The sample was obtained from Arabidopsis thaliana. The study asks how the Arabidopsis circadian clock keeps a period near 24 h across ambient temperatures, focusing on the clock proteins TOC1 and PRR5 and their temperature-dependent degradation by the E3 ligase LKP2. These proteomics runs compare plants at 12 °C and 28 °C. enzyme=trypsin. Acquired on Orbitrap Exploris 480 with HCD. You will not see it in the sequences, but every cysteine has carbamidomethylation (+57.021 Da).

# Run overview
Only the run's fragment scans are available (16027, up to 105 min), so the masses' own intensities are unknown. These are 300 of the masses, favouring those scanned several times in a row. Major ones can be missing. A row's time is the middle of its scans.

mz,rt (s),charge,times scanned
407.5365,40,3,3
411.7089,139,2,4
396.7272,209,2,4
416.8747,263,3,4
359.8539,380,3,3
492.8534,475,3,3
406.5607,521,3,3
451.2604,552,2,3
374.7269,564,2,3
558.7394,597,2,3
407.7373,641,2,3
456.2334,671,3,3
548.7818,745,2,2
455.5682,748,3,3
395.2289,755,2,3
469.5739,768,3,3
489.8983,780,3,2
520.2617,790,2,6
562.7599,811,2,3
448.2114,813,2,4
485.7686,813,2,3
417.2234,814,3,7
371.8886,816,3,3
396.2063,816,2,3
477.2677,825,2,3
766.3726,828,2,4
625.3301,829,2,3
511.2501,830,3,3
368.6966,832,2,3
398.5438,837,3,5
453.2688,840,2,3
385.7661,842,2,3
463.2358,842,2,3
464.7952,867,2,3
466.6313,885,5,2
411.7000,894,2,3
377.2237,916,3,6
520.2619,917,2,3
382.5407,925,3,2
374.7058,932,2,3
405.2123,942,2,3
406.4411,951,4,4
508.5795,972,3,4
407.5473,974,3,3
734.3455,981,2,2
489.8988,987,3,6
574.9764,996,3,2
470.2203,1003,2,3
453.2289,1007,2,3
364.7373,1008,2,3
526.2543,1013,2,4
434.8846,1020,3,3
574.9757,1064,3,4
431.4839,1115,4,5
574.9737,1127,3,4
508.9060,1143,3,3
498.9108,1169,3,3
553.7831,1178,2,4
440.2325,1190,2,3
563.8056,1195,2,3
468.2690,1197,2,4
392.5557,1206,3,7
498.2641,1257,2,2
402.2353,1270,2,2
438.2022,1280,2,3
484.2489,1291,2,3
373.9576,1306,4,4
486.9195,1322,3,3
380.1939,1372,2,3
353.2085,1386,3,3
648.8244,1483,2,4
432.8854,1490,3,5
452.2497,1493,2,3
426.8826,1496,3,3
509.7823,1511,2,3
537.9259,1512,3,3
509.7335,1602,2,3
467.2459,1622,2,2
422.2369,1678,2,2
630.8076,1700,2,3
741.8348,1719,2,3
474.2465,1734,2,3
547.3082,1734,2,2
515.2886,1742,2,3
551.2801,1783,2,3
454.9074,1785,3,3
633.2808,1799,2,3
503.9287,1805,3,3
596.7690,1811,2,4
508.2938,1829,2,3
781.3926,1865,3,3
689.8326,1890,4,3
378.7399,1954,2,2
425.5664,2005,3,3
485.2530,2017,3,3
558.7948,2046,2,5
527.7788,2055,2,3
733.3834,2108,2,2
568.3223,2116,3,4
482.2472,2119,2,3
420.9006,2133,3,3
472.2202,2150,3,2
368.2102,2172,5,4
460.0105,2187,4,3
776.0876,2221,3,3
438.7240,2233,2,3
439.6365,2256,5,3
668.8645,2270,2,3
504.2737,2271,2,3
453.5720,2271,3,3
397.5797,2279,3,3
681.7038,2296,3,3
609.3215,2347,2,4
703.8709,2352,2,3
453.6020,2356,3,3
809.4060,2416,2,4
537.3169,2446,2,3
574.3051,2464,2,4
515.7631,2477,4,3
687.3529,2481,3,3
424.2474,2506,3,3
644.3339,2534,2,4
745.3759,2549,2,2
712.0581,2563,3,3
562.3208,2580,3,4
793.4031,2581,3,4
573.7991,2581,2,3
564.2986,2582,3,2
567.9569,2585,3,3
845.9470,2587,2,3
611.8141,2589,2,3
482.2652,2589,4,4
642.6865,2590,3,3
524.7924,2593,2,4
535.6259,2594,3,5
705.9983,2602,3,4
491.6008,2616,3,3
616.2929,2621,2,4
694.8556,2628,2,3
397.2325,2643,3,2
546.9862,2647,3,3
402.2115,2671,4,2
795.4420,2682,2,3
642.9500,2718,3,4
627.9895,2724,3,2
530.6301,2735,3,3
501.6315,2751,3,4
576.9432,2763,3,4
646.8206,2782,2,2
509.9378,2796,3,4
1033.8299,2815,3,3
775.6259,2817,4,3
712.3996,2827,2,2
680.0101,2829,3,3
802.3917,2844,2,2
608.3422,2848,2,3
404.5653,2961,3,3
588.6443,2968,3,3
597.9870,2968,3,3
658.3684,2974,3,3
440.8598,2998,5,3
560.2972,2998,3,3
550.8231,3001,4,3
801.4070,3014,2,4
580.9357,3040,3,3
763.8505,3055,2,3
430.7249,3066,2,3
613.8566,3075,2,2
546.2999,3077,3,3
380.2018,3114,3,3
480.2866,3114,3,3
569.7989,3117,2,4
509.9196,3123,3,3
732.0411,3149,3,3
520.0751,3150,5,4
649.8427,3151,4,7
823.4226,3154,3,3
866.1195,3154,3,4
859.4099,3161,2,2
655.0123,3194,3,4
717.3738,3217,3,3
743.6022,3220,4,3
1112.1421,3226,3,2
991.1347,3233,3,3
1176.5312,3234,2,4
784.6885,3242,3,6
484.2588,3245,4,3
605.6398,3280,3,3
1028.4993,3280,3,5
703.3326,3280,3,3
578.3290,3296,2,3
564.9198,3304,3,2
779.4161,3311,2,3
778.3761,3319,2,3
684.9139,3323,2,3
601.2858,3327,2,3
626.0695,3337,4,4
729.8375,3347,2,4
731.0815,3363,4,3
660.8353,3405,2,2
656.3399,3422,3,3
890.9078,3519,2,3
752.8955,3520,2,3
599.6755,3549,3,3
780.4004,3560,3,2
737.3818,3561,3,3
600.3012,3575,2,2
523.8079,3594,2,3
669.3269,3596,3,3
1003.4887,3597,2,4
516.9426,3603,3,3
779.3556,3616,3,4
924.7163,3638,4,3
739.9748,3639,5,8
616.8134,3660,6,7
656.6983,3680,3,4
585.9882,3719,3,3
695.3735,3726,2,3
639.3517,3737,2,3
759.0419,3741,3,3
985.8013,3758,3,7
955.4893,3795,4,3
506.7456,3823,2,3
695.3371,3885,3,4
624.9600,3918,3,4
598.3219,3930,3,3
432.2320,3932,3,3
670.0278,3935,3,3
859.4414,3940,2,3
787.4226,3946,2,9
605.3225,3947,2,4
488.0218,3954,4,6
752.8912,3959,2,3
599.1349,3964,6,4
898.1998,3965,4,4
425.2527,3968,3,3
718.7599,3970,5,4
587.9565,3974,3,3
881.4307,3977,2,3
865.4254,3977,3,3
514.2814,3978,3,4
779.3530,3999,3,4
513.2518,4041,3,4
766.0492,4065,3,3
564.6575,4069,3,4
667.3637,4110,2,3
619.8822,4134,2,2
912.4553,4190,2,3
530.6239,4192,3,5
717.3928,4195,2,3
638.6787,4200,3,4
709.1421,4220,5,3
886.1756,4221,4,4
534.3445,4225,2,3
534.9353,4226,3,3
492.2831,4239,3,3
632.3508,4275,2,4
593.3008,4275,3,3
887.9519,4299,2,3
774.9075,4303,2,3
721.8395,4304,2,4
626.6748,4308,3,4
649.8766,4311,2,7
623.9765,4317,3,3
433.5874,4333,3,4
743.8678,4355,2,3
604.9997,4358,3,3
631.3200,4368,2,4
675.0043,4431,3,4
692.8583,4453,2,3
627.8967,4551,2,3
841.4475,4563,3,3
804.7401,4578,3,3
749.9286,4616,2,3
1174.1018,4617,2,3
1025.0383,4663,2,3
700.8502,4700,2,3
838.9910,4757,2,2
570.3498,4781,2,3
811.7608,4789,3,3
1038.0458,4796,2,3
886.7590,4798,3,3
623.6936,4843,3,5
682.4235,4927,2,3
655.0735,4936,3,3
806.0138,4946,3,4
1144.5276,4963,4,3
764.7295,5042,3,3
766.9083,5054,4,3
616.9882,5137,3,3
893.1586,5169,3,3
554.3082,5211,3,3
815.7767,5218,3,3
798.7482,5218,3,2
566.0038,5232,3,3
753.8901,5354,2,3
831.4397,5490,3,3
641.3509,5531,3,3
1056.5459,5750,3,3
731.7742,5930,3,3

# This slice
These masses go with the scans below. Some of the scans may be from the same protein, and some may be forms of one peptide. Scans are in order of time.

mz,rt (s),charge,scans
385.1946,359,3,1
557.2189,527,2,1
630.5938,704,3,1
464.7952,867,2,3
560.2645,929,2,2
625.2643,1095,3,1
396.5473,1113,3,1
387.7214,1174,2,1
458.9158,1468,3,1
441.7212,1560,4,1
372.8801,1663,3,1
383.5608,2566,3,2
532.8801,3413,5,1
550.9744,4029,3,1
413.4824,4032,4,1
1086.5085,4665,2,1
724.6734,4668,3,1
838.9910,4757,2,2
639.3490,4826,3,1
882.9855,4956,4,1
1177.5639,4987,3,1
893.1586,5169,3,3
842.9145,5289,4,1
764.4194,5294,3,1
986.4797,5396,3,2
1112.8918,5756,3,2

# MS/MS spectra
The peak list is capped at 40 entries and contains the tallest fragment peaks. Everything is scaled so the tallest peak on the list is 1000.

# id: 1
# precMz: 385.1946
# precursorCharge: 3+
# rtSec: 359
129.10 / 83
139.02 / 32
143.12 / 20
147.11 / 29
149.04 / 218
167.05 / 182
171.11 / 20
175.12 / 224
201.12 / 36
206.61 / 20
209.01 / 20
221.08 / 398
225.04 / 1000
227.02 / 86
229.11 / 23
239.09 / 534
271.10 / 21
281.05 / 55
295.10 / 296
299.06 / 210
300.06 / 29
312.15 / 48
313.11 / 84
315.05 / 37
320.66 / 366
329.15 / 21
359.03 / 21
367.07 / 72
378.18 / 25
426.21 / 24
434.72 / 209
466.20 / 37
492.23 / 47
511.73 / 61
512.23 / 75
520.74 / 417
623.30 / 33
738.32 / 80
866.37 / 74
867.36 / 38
Annotation:
175.12 → y1 +R
320.66 → y5++
378.18 → y6++ +D
434.72 → y7++ +I
492.23 → y8++ +D
520.74 → y9++ +G
171.11 → b2 +IG
623.30 → y5-NH3
312.15 → y5-NH3++
738.32 → y6-NH3
511.73 → y9-H2O++
512.23 → y9-NH3++
143.12 → a2
Sequence: IGDIDGHRDR, probability 0.99
From: Glycine-rich RNA-binding protein RZ1B (RZ1B, O22703)

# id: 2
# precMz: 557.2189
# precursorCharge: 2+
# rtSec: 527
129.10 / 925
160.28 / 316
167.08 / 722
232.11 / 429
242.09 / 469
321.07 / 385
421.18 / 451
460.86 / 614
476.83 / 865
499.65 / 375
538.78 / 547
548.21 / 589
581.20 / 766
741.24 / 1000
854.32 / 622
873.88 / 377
Annotation:
421.18 → y3 +CNK
741.24 → y5 +CC
854.32 → y6 +I
129.10 → y1-H2O
242.09 → b2-H2O
232.11 → a2
548.21 → p-H2O++
Sequence: QMICCCNK, probability 0.90
From: Elongation factor 1-alpha 1 (A1, P0DH99)

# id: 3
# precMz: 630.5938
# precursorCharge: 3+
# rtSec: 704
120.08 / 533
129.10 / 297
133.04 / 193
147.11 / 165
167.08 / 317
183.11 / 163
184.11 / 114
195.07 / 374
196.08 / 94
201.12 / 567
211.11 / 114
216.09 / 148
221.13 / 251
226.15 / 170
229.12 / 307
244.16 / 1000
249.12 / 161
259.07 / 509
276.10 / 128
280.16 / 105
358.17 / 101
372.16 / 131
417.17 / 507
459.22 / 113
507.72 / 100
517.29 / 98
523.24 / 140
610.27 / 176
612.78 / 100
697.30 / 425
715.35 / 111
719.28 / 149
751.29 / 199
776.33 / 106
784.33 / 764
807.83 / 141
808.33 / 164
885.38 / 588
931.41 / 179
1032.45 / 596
Annotation:
147.11 → y1 +K
244.16 → y2 +P
517.29 → y5 +ATT
751.29 → y12++
807.83 → y13++ +I
276.10 → b2 +QM[+15.9949]
129.10 → y1-H2O
226.15 → y2-H2O
259.07 → b2-NH3
372.16 → b3-NH3
133.04 → imm C(cam)
808.33 → y13++ isotope
Sequence: QM[+15.9949]ICCCNKM[+15.9949]DATTPK, probability 0.90
From: Elongation factor 1-alpha 1 (A1, P0DH99)
Probable co-eluting peptide: EVFTSSSSSSSR (2+), giving b2 229.12, y5 523.24, y6 610.27, y7 697.30, y8 784.33, y9 885.38, y10 1032.45

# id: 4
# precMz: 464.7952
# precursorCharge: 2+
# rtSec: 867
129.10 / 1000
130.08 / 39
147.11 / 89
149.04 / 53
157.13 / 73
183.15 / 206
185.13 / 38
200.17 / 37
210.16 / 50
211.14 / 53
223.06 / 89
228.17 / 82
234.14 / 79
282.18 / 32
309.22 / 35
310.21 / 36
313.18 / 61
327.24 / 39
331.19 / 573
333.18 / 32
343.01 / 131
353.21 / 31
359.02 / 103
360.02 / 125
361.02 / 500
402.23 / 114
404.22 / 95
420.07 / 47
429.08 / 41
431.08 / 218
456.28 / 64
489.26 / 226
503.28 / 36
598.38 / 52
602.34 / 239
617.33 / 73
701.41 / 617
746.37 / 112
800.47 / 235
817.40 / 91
Annotation:
147.11 → y1 +K
234.14 → y2 +S
331.19 → y3 +P
402.23 → y4 +A
489.26 → y5 +S
602.34 → y6 +I
701.41 → y7 +V
800.47 → y8 +V
228.17 → b2 +KV
327.24 → b3 +V
598.38 → b6 +ISA
129.10 → y1-H2O
130.08 → y1-NH3
313.18 → y3-H2O
210.16 → b2-H2O
211.14 → b2-NH3
309.22 → b3-H2O
310.21 → b3-NH3
200.17 → a2
456.28 → p-NH3++
Sequence: KVVISAPSK, probability 0.99
From: Glyceraldehyde-3-phosphate dehydrogenase GAPC2, cytosolic (GAPC2, Q9FX54) (or a close relative)
Probable co-eluting peptide: LAENVAGTR (2+), giving b2 185.13, y3 333.18, y4 404.22, y5 503.28, y6 617.33, y7 746.37

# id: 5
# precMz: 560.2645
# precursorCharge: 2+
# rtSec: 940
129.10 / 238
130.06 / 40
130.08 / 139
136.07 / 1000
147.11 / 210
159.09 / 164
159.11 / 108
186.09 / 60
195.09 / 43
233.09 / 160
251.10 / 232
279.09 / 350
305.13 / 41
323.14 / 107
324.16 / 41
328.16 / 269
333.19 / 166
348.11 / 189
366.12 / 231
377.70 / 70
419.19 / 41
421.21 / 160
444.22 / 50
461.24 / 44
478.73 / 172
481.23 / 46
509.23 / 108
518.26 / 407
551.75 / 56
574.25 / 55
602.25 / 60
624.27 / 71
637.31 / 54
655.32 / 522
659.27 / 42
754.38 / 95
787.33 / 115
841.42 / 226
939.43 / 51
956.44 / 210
Annotation:
147.11 → y1 +K
333.19 → y2 +W
461.24 → y3 +Q
518.26 → y4 +G
655.32 → y5 +H
328.16 → y5++
754.38 → y6 +V
377.70 → y6++
841.42 → y7 +S
421.21 → y7++
956.44 → y8 +D
478.73 → y8++
279.09 → b2 +YD
366.12 → b3 +S
602.25 → b5 +VH
659.27 → b6 +G
787.33 → b7 +Q
129.10 → y1-H2O
130.08 → y1-NH3
444.22 → y3-NH3
939.43 → y8-NH3
348.11 → b3-H2O
251.10 → a2
574.25 → a5
551.75 → p-NH3++
186.09 → internal GQ
195.09 → internal HG
323.14 → internal HGQ
324.16 → internal SVH
136.07 → imm Y
159.09 → imm W
Sequence: YDSVHGQWK, probability 0.99
From: Glyceraldehyde-3-phosphate dehydrogenase GAPC2, cytosolic (GAPC2, Q9FX54) (or a close relative)

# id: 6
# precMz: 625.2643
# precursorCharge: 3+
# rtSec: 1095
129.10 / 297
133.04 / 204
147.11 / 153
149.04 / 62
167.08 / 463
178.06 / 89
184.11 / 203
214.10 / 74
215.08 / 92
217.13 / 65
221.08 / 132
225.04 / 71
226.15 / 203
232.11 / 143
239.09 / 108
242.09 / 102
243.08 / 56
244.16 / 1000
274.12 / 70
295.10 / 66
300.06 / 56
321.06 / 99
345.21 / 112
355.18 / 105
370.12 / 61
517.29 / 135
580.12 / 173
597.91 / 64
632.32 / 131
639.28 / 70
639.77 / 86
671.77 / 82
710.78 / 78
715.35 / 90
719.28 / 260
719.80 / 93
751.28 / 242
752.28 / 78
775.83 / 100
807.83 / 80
Relative to scan 3, the neutral mass is about 15.99 Da lighter. The peaks in common include that scan's y1, y2, y5, y12++ and y13++.
Annotation:
147.11 → y1 +K
244.16 → y2 +P
345.21 → y3 +T
517.29 → y5 +AT
632.32 → y6 +D
751.28 → y12++
807.83 → y13++ +I
129.10 → y1-H2O
226.15 → y2-H2O
715.35 → y7-CH4SO
775.83 → y13-CH4SO++
242.09 → b2-H2O
243.08 → b2-NH3
355.18 → b3-H2O
232.11 → a2
133.04 → imm C(cam)
Sequence: QMICCCNKM[+15.9949]DATTPK, probability 0.99
From: Elongation factor 1-alpha 1 (A1, P0DH99)

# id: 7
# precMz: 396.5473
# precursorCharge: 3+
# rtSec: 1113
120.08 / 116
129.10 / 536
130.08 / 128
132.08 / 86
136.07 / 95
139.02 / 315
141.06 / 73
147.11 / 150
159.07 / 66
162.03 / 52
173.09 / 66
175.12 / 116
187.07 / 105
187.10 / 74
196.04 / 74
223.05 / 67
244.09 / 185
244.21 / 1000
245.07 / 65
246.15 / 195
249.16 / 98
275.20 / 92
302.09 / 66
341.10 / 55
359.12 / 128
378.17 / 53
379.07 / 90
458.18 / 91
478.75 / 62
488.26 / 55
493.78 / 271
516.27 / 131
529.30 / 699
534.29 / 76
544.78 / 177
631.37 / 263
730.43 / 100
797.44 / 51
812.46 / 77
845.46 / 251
Annotation:
147.11 → y1 +K
275.20 → y2 +K
631.37 → y5 +DQL
730.43 → y6 +V
845.46 → y7 +D
516.27 → y9++ +GE
544.78 → y10++ +G
458.18 → b5
130.08 → y1-NH3
478.75 → y8-H2O++
129.10 → a2
244.09 → internal GGE
302.09 → internal GED
359.12 → internal GGED
Sequence: VGGEDVDQLKK, probability 0.99
From: Glycine-rich RNA-binding protein RZ1B (RZ1B, O22703)

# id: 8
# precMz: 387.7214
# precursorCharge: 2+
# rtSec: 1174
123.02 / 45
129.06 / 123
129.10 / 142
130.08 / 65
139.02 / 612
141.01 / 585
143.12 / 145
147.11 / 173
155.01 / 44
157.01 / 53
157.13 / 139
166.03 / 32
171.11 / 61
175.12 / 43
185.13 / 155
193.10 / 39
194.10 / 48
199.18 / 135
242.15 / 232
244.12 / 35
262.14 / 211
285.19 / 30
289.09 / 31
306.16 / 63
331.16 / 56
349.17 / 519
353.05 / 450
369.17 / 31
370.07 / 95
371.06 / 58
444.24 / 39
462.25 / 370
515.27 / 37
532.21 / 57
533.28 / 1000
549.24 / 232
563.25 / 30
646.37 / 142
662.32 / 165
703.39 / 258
Annotation:
147.11 → y1 +K
262.14 → y2 +D
349.17 → y3 +S
462.25 → y4 +L
533.28 → y5 +A
646.37 → y6 +I
703.39 → y7 +G
129.06 → b2 +AG
242.15 → b3 +I
129.10 → y1-H2O
130.08 → y1-NH3
244.12 → y2-H2O
331.16 → y3-H2O
444.24 → y4-H2O
515.27 → y5-H2O
143.12 → internal GI-CO
157.13 → internal IA-CO
171.11 → internal GI
185.13 → internal IA
Sequence: AGIALSDK, probability 0.99
From: Glyceraldehyde-3-phosphate dehydrogenase GAPC2, cytosolic (GAPC2, Q9FX54) (or a close relative)

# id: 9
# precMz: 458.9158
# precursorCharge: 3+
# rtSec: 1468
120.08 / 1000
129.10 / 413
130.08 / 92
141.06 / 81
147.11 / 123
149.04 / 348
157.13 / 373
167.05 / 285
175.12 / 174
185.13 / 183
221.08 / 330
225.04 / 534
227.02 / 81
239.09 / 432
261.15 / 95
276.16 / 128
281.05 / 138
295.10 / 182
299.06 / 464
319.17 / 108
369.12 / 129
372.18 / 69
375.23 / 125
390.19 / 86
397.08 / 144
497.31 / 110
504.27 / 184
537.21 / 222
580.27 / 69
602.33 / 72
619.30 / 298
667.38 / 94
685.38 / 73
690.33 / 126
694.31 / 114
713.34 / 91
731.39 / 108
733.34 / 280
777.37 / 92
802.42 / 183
Annotation:
175.12 → y1 +R
276.16 → y2 +T
375.23 → y3 +V
504.27 → y4 +E
619.30 → y5 +D
690.33 → y6 +A
777.37 → y7 +S
497.31 → b4
685.38 → b6 +TS
667.38 → b6-H2O
Sequence: IRVQTSADEVTR, probability 0.99
From: NADH dehydrogenase [ubiquinone] iron-sulfur protein 3 (NAD9, Q95748)

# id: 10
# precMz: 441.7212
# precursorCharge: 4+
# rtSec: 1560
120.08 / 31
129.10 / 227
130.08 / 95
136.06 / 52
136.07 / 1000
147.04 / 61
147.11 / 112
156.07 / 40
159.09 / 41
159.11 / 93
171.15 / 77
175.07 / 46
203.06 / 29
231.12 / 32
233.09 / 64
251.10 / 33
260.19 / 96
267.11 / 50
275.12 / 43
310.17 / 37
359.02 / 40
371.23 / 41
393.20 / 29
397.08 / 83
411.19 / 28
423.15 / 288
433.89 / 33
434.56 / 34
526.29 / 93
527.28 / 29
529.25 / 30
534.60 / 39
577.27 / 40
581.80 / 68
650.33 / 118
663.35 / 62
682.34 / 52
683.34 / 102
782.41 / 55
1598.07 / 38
Annotation:
147.11 → y1 +K
260.19 → y2 +L
526.29 → y4 +HE
663.35 → y5 +H
581.80 → y9++
650.33 → y10++ +H
433.89 → y10+++
129.10 → y1-H2O
130.08 → y1-NH3
371.23 → y3-H2O
251.10 → a2
175.07 → internal DS-CO
203.06 → internal DS
267.11 → internal HE
275.12 → internal HH
136.07 → imm Y
159.09 → imm W
Sequence: YDSVHGQWKHHELK, probability 0.90
From: Glyceraldehyde-3-phosphate dehydrogenase GAPC2, cytosolic (GAPC2, Q9FX54)

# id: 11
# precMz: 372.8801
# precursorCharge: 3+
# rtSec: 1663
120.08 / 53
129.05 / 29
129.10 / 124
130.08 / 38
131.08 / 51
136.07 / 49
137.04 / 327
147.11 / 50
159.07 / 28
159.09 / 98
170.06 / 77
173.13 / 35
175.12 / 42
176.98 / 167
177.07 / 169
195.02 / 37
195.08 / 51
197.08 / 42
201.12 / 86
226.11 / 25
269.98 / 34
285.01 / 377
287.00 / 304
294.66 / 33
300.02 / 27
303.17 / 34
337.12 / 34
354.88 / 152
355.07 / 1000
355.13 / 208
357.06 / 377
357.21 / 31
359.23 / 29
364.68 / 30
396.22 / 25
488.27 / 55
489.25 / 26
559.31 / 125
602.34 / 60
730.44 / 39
Annotation:
147.11 → y1 +K
602.34 → y5
730.44 → y6 +K
159.07 → b2 +GT
130.08 → y1-NH3
357.21 → y3-NH3
131.08 → a2
Sequence: GTDIKDLQVK, probability 0.90
From: Protein decapping 5 (DCP5, Q9C658)

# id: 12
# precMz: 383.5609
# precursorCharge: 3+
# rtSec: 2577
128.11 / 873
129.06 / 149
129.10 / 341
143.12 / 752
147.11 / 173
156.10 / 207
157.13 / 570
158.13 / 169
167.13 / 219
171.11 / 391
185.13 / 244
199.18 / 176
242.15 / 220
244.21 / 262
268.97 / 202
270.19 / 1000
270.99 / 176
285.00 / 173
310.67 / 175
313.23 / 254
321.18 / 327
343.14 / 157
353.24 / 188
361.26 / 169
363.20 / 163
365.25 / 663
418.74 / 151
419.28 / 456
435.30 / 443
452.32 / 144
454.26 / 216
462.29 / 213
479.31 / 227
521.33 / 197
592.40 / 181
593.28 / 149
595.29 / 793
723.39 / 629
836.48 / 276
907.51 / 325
Relative to scan 8, the neutral mass is about 374.23 Da heavier. Shared peaks include scan 8's b2, b3 and y1. Shifted by that mass: scan 8's y3 to 723.39 (y6 here), y4 to 836.48 (y7 here), y5 to 907.51 (y8 here).
Annotation:
147.11 → y1 +K
723.39 → y6
836.48 → y7 +L
418.74 → y7++
907.51 → y8 +A
454.26 → y8++
129.06 → b2 +AG
242.15 → b3 +I
129.10 → y1-H2O
Sequence: AGIALSDKFVK, probability 0.99
From: Glyceraldehyde-3-phosphate dehydrogenase GAPC2, cytosolic (GAPC2, Q9FX54) (or a close relative)

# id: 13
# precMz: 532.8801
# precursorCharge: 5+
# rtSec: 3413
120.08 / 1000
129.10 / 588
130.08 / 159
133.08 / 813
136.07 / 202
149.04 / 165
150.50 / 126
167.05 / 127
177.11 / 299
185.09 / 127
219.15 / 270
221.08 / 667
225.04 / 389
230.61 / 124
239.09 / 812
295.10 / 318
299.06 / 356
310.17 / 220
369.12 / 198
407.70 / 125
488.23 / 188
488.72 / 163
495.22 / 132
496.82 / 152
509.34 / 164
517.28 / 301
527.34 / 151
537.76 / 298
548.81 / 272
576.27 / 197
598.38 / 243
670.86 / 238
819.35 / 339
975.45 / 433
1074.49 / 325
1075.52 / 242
Annotation:
310.17 → y2 +YK
576.27 → y4 +HE
819.35 → y6 +NE
975.45 → y8 +GV
488.23 → y8++
537.76 → y9++ +V
527.34 → b5
598.38 → b6 +A
548.81 → b11++
670.86 → b13++ +PM[+15.9949]
129.10 → y1-H2O
130.08 → y1-NH3
509.34 → b5-H2O
120.08 → imm F
136.07 → imm Y
Sequence: KVVISAPSKDAPM[+15.9949]FVVGVNEHEYK, probability 0.90
From: Glyceraldehyde-3-phosphate dehydrogenase GAPC2, cytosolic (GAPC2, Q9FX54) (or a close relative)

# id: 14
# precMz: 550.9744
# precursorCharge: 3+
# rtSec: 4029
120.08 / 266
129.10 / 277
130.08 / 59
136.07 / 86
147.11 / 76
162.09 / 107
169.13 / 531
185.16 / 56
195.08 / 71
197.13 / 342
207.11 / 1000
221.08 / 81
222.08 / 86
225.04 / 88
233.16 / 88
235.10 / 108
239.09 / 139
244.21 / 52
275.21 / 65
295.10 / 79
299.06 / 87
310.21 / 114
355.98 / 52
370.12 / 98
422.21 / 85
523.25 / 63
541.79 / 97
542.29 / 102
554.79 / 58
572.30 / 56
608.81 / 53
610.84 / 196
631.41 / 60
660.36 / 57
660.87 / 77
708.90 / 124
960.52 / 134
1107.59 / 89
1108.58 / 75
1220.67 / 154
Annotation:
147.11 → y1 +K
275.21 → y2 +K
631.41 → y5 +KVE
960.52 → y8 +DVD
1107.59 → y9 +F
1220.67 → y10 +L
610.84 → y10++
708.90 → y12++ +PV
235.10 → b2 +SF
129.10 → y1-H2O
130.08 → y1-NH3
207.11 → a2
169.13 → internal PV-CO
197.13 → internal PV
310.21 → internal PVL
572.30 → internal PVLFD
120.08 → imm F
Sequence: SFPVLFDVDKVEKK, probability 0.99
From: Allene oxide synthase, chloroplastic (CYP74A, Q96242)

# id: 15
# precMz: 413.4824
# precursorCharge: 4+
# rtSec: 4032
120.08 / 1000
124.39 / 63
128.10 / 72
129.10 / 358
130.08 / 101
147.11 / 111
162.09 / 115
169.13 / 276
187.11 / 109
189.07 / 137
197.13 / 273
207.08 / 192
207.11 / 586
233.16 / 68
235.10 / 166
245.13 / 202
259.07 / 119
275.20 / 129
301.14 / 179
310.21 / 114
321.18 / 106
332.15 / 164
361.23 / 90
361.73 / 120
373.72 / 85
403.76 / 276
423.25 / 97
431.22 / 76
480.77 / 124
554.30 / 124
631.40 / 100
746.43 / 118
Same neutral mass as scan 14, in a different charge state and at about the same time. The peaks in common include scan 14's b2, y1, y2 and y5.
Annotation:
147.11 → y1 +K
275.20 → y2 +K
631.40 → y5 +KVE
746.43 → y6 +D
373.72 → y6++
423.25 → y7++ +V
480.77 → y8++ +D
554.30 → y9++ +F
235.10 → b2 +SF
332.15 → b3 +P
431.22 → b4 +V
129.10 → y1-H2O
130.08 → y1-NH3
207.11 → a2
169.13 → internal PV-CO
197.13 → internal PV
310.21 → internal PVL
120.08 → imm F
Sequence: SFPVLFDVDKVEKK, probability 0.99
From: Allene oxide synthase, chloroplastic (CYP74A, Q96242)

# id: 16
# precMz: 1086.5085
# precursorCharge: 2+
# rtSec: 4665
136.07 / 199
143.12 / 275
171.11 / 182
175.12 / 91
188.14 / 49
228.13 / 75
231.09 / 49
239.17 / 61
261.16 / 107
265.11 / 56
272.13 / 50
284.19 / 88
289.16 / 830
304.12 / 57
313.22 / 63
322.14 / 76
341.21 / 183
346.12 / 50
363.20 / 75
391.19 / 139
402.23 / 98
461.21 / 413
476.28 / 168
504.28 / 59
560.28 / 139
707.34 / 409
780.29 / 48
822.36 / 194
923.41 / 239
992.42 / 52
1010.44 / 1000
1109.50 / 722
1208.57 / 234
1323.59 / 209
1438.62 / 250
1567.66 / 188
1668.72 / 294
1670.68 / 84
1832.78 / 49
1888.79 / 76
Annotation:
175.12 → y1 +R
289.16 → y2 +N
461.21 → y4 +GD
707.34 → y6 +FV
822.36 → y7 +D
923.41 → y8 +T
1010.44 → y9 +S
1109.50 → y10 +V
1208.57 → y11 +V
1323.59 → y12 +D
1438.62 → y13 +D
1567.66 → y14 +E
1668.72 → y15 +T
1888.79 → y17 +GY
171.11 → b2 +GI
284.19 → b3 +L
341.21 → b4 +G
504.28 → b5 +Y
272.13 → y2-NH3
992.42 → y9-H2O
143.12 → a2
313.22 → a4
476.28 → a5
231.09 → internal TE
265.11 → internal YT
304.12 → internal GYT-H2O
322.14 → internal GYT
346.12 → internal TED
136.07 → imm Y
Sequence: GILGYTEDDVVSTDFVGDNR, probability 0.99
From: Glyceraldehyde-3-phosphate dehydrogenase GAPC2, cytosolic (GAPC2, Q9FX54) (or a close relative)

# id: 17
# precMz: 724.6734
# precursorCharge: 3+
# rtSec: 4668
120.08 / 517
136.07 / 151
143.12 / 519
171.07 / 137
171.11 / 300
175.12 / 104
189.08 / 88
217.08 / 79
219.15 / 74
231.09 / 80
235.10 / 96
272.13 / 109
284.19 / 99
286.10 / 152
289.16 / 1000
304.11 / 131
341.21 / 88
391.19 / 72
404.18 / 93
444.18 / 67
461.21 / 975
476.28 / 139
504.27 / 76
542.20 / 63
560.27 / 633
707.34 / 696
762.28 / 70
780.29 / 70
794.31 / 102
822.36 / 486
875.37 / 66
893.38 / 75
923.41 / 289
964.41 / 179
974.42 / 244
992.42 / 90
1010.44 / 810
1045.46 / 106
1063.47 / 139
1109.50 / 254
Same neutral mass as scan 16, at another charge and at about the same time. Recurring here: that scan's y1, y2, y4, y6, y7, y8, y9 and y10.
Annotation:
175.12 → y1 +R
289.16 → y2 +N
404.18 → y3 +D
461.21 → y4 +G
560.27 → y5 +V
707.34 → y6 +F
822.36 → y7 +D
923.41 → y8 +T
1010.44 → y9 +S
1109.50 → y10 +V
171.11 → b2 +GI
284.19 → b3 +L
341.21 → b4 +G
504.27 → b5 +Y
964.41 → b9
1063.47 → b10 +V
444.18 → y4-NH3
272.13 → y5-NH3++
992.42 → y9-H2O
1045.46 → b10-H2O
143.12 → a2
476.28 → a5
171.07 → internal ST-H2O
189.08 → internal ST
217.08 → internal TD
231.09 → internal TE
286.10 → internal STD-H2O
304.11 → internal STD
120.08 → imm F
136.07 → imm Y
Sequence: GILGYTEDDVVSTDFVGDNR, probability 0.99
From: Glyceraldehyde-3-phosphate dehydrogenase GAPC2, cytosolic (GAPC2, Q9FX54) (or a close relative)

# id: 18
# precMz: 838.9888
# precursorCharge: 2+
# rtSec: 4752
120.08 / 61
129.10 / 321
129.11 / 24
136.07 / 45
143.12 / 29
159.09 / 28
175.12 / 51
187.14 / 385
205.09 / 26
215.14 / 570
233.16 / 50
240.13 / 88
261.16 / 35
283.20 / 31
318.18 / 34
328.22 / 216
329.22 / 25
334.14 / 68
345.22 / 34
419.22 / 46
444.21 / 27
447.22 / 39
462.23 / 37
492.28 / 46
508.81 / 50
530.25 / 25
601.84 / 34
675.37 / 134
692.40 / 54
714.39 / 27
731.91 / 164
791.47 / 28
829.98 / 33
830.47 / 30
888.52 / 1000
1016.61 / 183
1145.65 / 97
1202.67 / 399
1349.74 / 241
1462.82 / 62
Annotation:
175.12 → y1 +R
345.22 → y3 +GI
492.28 → y4 +F
692.40 → y6 +TV
791.47 → y7 +V
888.52 → y8 +P
1016.61 → y9 +K
508.81 → y9++
1145.65 → y10 +E
1202.67 → y11 +G
601.84 → y11++
1349.74 → y12 +F
675.37 → y12++
1462.82 → y13 +L
731.91 → y13++
215.14 → b2 +TL
328.22 → b3 +L
187.14 → a2
829.98 → p-H2O++
830.47 → p-NH3++
205.09 → internal FG
233.16 → internal LF-CO
261.16 → internal LF
318.18 → internal LFG
334.14 → internal FGE
447.22 → internal LFGE
462.23 → internal FGEK
120.08 → imm F
129.11 → imm R
Sequence: TLLFGEKPVTVFGIR, probability 0.99
From: Glyceraldehyde-3-phosphate dehydrogenase GAPC2, cytosolic (GAPC2, Q9FX54) (or a close relative)

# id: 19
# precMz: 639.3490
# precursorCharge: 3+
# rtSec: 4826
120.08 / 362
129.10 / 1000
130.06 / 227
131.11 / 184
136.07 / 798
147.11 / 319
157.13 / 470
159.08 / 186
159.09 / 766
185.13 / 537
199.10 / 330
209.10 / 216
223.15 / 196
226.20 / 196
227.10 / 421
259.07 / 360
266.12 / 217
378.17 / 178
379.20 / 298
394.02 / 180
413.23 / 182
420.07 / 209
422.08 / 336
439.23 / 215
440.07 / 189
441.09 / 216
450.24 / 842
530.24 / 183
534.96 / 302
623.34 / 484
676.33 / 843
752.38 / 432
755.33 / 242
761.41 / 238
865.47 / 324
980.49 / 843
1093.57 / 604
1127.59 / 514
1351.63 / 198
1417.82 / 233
Annotation:
147.11 → y1 +K
1127.59 → y9
209.10 → b2 +AH
266.12 → b3 +G
379.20 → b4 +L
450.24 → b5 +A
676.33 → b7 +PE
129.10 → y1-H2O
755.33 → internal PEDLYH
136.07 → imm Y
Sequence: AHGLAPEIPEDLYHLIK, probability 0.90
From: Small ribosomal subunit protein uS15z (RPS13A, P59223) (or a close relative)

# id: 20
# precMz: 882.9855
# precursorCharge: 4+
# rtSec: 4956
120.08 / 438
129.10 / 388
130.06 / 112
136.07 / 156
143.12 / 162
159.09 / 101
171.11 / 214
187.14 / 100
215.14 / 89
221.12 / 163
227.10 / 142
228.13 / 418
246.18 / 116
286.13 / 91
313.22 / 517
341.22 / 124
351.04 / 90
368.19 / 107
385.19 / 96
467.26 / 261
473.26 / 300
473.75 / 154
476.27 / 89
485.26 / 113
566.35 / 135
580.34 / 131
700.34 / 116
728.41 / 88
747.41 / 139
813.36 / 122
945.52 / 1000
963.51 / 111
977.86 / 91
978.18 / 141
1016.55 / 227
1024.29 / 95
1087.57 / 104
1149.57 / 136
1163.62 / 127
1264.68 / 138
Annotation:
246.18 → y2 +VK
476.27 → y4 +TE
747.41 → y7 +GLT
945.52 → y9 +PT
473.26 → y9++
1016.55 → y10 +A
1163.62 → y11 +F
1264.68 → y12 +T
977.86 → y28+++
171.11 → b2 +IG
228.13 → b3 +G
341.22 → b4 +I
129.10 → y1-H2O
580.34 → b7-H2O
143.12 → a2
313.22 → a4
187.14 → internal LT-CO
215.14 → internal LT
120.08 → imm F
Sequence: IGGIGTVPVGRVETGMIKPGM[+15.9949]VVTFAPTGLTTEVK, probability 0.45; or IGGIGTVPVGRVETGM[+15.9949]IKPGMVVTFAPTGLTTEVK, probability 0.40
Localization is not certain.
From: Elongation factor 1-alpha 1 (A1, P0DH99)

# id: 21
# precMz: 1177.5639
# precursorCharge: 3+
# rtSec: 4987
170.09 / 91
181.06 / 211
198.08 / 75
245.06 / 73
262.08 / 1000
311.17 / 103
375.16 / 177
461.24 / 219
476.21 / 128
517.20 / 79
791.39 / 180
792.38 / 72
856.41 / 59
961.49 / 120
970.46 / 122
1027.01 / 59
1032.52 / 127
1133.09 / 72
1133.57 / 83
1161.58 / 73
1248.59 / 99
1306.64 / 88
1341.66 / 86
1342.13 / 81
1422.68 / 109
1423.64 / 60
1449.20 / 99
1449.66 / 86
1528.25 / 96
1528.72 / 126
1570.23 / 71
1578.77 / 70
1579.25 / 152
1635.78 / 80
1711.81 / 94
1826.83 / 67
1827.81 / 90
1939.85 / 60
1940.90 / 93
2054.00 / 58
Annotation:
461.24 → y4
791.39 → y7 +SKD
961.49 → y9 +GI
1032.52 → y10 +A
1161.58 → y11 +E
1422.68 → y14 +GGF
1711.81 → y17 +STT
856.41 → y17++
1826.83 → y18 +D
970.46 → y19++ +I
1027.01 → y20++ +I
1133.09 → y22++ +VL
1248.59 → y24++ +CA
1341.66 → y26++ +AD
1449.20 → y28++ +SQ
1528.25 → y30++ +GT
1578.77 → y31++ +T
262.08 → b2 +NM[+15.9949]
375.16 → b3 +I
476.21 → b4 +T
1570.23 → y31-NH3++
198.08 → b2-CH4SO
245.06 → b2-NH3
311.17 → b3-CH4SO
Sequence: NM[+15.9949]ITGTSQADCAVLIIDSTTGGFEAGISKDGQTR, probability 0.90
From: Elongation factor 1-alpha 1 (A1, P0DH99)

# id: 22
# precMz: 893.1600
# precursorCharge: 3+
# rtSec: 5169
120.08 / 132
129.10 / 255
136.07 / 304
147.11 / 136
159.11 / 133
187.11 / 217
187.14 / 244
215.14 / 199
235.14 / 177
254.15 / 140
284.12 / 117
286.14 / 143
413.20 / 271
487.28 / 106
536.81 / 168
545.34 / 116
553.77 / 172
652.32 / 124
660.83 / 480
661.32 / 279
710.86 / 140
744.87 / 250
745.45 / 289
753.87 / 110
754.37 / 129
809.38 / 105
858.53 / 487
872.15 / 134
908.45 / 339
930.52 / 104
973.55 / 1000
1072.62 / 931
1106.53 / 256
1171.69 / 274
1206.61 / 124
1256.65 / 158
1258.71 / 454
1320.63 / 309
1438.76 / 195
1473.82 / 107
Annotation:
147.11 → y1 +K
545.34 → y4 +RLE
745.45 → y6 +TV
858.53 → y7 +L
973.55 → y8 +D
487.28 → y8++
1072.62 → y9 +V
536.81 → y9++
1171.69 → y10 +V
1258.71 → y11 +S
215.14 → b2 +LT
809.38 → b7
908.45 → b8 +V
1320.63 → b12
660.83 → b12++
753.87 → b14++ +VS
129.10 → y1-H2O
254.15 → b3-H2O
1256.65 → b12-CH4SO
744.87 → b14-H2O++
187.14 → a2
159.11 → internal VS-CO
187.11 → internal VS
413.20 → internal PTVD
120.08 → imm F
754.37 → b14++ isotope
Sequence: LTGM[+15.9949]SFRVPTVDVSVVDLTVRLEK, probability 0.90
From: Glyceraldehyde-3-phosphate dehydrogenase GAPC2, cytosolic (GAPC2, Q9FX54) (or a close relative)

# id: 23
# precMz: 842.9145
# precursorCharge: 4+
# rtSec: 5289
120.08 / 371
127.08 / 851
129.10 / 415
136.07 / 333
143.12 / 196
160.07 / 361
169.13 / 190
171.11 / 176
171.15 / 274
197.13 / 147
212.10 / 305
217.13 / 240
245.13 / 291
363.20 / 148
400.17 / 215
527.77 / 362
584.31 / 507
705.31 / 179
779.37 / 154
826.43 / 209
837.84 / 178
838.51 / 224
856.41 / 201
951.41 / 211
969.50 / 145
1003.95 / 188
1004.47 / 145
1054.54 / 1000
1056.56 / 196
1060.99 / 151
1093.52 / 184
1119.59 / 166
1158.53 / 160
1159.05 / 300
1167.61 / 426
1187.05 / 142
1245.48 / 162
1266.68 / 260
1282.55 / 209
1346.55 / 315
Annotation:
705.31 → y5
1245.48 → y9
1346.55 → y10 +T
826.43 → b7
1054.54 → b9 +VE
527.77 → b9++
1167.61 → b10 +L
584.31 → b10++
1266.68 → b11 +V
129.10 → y1-H2O
951.41 → y7-CH4SO
1282.55 → y10-CH4SO
171.15 → a2
400.17 → internal AVND
120.08 → imm F
136.07 → imm Y
Sequence: VVLQRDDVELVAVNDPFITTEYM[+15.9949]TYM[+15.9949]FK, probability 0.60
From: Glyceraldehyde-3-phosphate dehydrogenase GAPC2, cytosolic (GAPC2, Q9FX54) (or a close relative), if the peptide is right

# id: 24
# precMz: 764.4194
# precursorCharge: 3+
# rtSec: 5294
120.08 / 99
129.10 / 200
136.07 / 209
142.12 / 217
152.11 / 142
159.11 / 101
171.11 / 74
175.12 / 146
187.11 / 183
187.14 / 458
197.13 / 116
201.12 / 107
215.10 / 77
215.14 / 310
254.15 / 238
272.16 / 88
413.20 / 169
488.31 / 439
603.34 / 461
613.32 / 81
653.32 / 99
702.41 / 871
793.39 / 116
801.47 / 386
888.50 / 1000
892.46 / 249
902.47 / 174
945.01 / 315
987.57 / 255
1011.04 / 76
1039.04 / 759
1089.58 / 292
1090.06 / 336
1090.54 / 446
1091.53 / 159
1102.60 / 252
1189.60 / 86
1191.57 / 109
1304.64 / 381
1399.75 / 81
Annotation:
175.12 → y1 +R
488.31 → y4 +LTV
603.34 → y5 +D
702.41 → y6 +V
801.47 → y7 +V
888.50 → y8 +S
987.57 → y9 +V
1102.60 → y10 +D
1399.75 → y13 +PTV
945.01 → y17++
1039.04 → y19++ +GM
1089.58 → y20++ +T
215.14 → b2 +LT
272.16 → b3 +G
793.39 → b7
892.46 → b8 +V
1090.54 → b10 +PT
1304.64 → b12 +VD
902.47 → b17++
197.13 → b2-H2O
254.15 → b3-H2O
187.14 → a2
159.11 → internal VS-CO
187.11 → internal VS
201.12 → internal TV
215.10 → internal VD
413.20 → internal PTVD
120.08 → imm F
Sequence: LTGMSFRVPTVDVSVVDLTVR, probability 0.99
From: Glyceraldehyde-3-phosphate dehydrogenase GAPC2, cytosolic (GAPC2, Q9FX54) (or a close relative)

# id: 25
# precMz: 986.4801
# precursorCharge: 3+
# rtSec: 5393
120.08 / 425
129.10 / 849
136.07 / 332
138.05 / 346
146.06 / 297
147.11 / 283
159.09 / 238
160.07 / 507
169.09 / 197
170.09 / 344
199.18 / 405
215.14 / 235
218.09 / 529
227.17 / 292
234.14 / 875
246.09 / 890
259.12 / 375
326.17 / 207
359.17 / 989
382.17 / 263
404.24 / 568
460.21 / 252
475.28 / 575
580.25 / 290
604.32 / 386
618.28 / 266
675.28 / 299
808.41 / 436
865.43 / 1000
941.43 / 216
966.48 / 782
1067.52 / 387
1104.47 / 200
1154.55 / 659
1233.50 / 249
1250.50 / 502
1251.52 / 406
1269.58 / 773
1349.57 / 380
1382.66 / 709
Annotation:
147.11 → y1 +K
234.14 → y2 +S
404.24 → y4 +GI
475.28 → y5 +A
604.32 → y6 +E
808.41 → y8 +GF
865.43 → y9 +G
966.48 → y10 +T
1067.52 → y11 +T
1154.55 → y12 +S
1269.58 → y13 +D
1382.66 → y14 +I
246.09 → b2 +NM
359.17 → b3 +I
460.21 → b4 +T
618.28 → b6 +GT
1250.50 → b12
1349.57 → b13 +V
129.10 → y1-H2O
218.09 → a2
199.18 → internal LI-CO
215.14 → internal IT
227.17 → internal LI
120.08 → imm F
Sequence: NMITGTSQADCAVLIIDSTTGGFEAGISK, probability 0.99
From: Elongation factor 1-alpha 1 (A1, P0DH99)

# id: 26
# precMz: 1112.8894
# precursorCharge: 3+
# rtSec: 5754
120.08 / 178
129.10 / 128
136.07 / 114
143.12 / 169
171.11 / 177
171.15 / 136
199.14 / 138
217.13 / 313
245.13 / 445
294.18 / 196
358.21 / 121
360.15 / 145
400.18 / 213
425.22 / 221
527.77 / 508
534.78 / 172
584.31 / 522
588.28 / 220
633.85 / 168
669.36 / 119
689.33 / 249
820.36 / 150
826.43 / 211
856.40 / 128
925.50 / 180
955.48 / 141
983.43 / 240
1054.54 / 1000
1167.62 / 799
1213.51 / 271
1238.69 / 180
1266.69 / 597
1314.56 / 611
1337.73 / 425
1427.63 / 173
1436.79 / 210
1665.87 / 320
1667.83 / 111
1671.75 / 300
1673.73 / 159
Annotation:
294.18 → y2 +FK
425.22 → y3 +M
588.28 → y4 +Y
689.33 → y5 +T
820.36 → y6 +M
983.43 → y7 +Y
1213.51 → y9 +TE
1314.56 → y10 +T
1427.63 → y11 +I
1671.75 → y13 +PF
199.14 → b2 +VV
826.43 → b7
925.50 → b8 +V
1054.54 → b9 +E
527.77 → b9++
1167.62 → b10 +L
584.31 → b10++
1266.69 → b11 +V
633.85 → b11++
1337.73 → b12 +A
669.36 → b12++
1436.79 → b13 +V
1665.87 → b15 +ND
955.48 → b17++ +PF
129.10 → y1-H2O
171.15 → a2
1238.69 → a11
143.12 → internal VA-CO
171.11 → internal VA
217.13 → internal PF-CO
245.13 → internal PF
358.21 → internal PFI
360.15 → internal DPF
400.18 → internal AVND
120.08 → imm F
136.07 → imm Y
Sequence: VVLQRDDVELVAVNDPFITTEYMTYMFK, probability 0.99
From: Glyceraldehyde-3-phosphate dehydrogenase GAPC2, cytosolic (GAPC2, Q9FX54) (or a close relative)

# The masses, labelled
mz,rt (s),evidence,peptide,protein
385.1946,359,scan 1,IGDIDGHRDR,RZ1B
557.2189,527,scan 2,QMICCCNK,A1
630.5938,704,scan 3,QM[+15.9949]ICCCNKM[+15.9949]DATTPK,A1
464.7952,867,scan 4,KVVISAPSK,GAPC2 (or a close relative)
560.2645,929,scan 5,YDSVHGQWK,GAPC2 (or a close relative)
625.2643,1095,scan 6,QMICCCNKM[+15.9949]DATTPK,A1
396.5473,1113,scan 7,VGGEDVDQLKK,RZ1B
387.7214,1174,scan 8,AGIALSDK,GAPC2 (or a close relative)
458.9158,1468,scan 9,IRVQTSADEVTR,NAD9
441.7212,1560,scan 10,YDSVHGQWKHHELK,GAPC2
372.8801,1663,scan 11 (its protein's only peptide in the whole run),GTDIKDLQVK,DCP5 (rests on one peptide)
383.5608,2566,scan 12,AGIALSDKFVK,GAPC2 (or a close relative)
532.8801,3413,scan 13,KVVISAPSKDAPM[+15.9949]FVVGVNEHEYK,GAPC2 (or a close relative)
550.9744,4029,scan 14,SFPVLFDVDKVEKK,CYP74A
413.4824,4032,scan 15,SFPVLFDVDKVEKK,CYP74A
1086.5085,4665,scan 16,GILGYTEDDVVSTDFVGDNR,GAPC2 (or a close relative)
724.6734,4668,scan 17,GILGYTEDDVVSTDFVGDNR,GAPC2 (or a close relative)
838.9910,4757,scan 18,TLLFGEKPVTVFGIR,GAPC2 (or a close relative)
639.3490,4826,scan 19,AHGLAPEIPEDLYHLIK,RPS13A (or a close relative)
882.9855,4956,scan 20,IGGIGTVPVGRVETGMIKPGM[+15.9949]VVTFAPTGLTTEVK (site uncertain),A1
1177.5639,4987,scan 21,NM[+15.9949]ITGTSQADCAVLIIDSTTGGFEAGISKDGQTR,A1
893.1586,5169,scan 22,LTGM[+15.9949]SFRVPTVDVSVVDLTVRLEK,GAPC2 (or a close relative)
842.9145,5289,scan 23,VVLQRDDVELVAVNDPFITTEYM[+15.9949]TYM[+15.9949]FK (uncertain),"GAPC2 (or a close relative), if the peptide is right"
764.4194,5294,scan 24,LTGMSFRVPTVDVSVVDLTVR,GAPC2 (or a close relative)
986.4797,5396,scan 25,NMITGTSQADCAVLIIDSTTGGFEAGISK,A1
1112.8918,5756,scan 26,VVLQRDDVELVAVNDPFITTEYMTYMFK,GAPC2 (or a close relative)

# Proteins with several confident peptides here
- Scans 1 and 7: 2 peptides of Glycine-rich RNA-binding protein RZ1B (RZ1B, O22703). These scans cover residues 92-102 and 150-159 of its 292 residues.
- Scans 2, 3, 6, 20, 21 and 25: 5 peptides of Elongation factor 1-alpha 1 (A1, P0DH99). These scans cover residues 101-134, 147-161 and 244-278 of its 449 residues.
- Scans 4, 5, 8, 10, 12, 13, 16, 17, 18, 22, 24 and 26: 11 peptides of Glyceraldehyde-3-phosphate dehydrogenase GAPC2, cytosolic (GAPC2, Q9FX54). These scans cover residues 23-64, 70-84, 122-145, 232-255, 276-295 and 303-313 of its 338 residues. 10 of the peptides could also come from a close relative. Scan 23 may belong here too.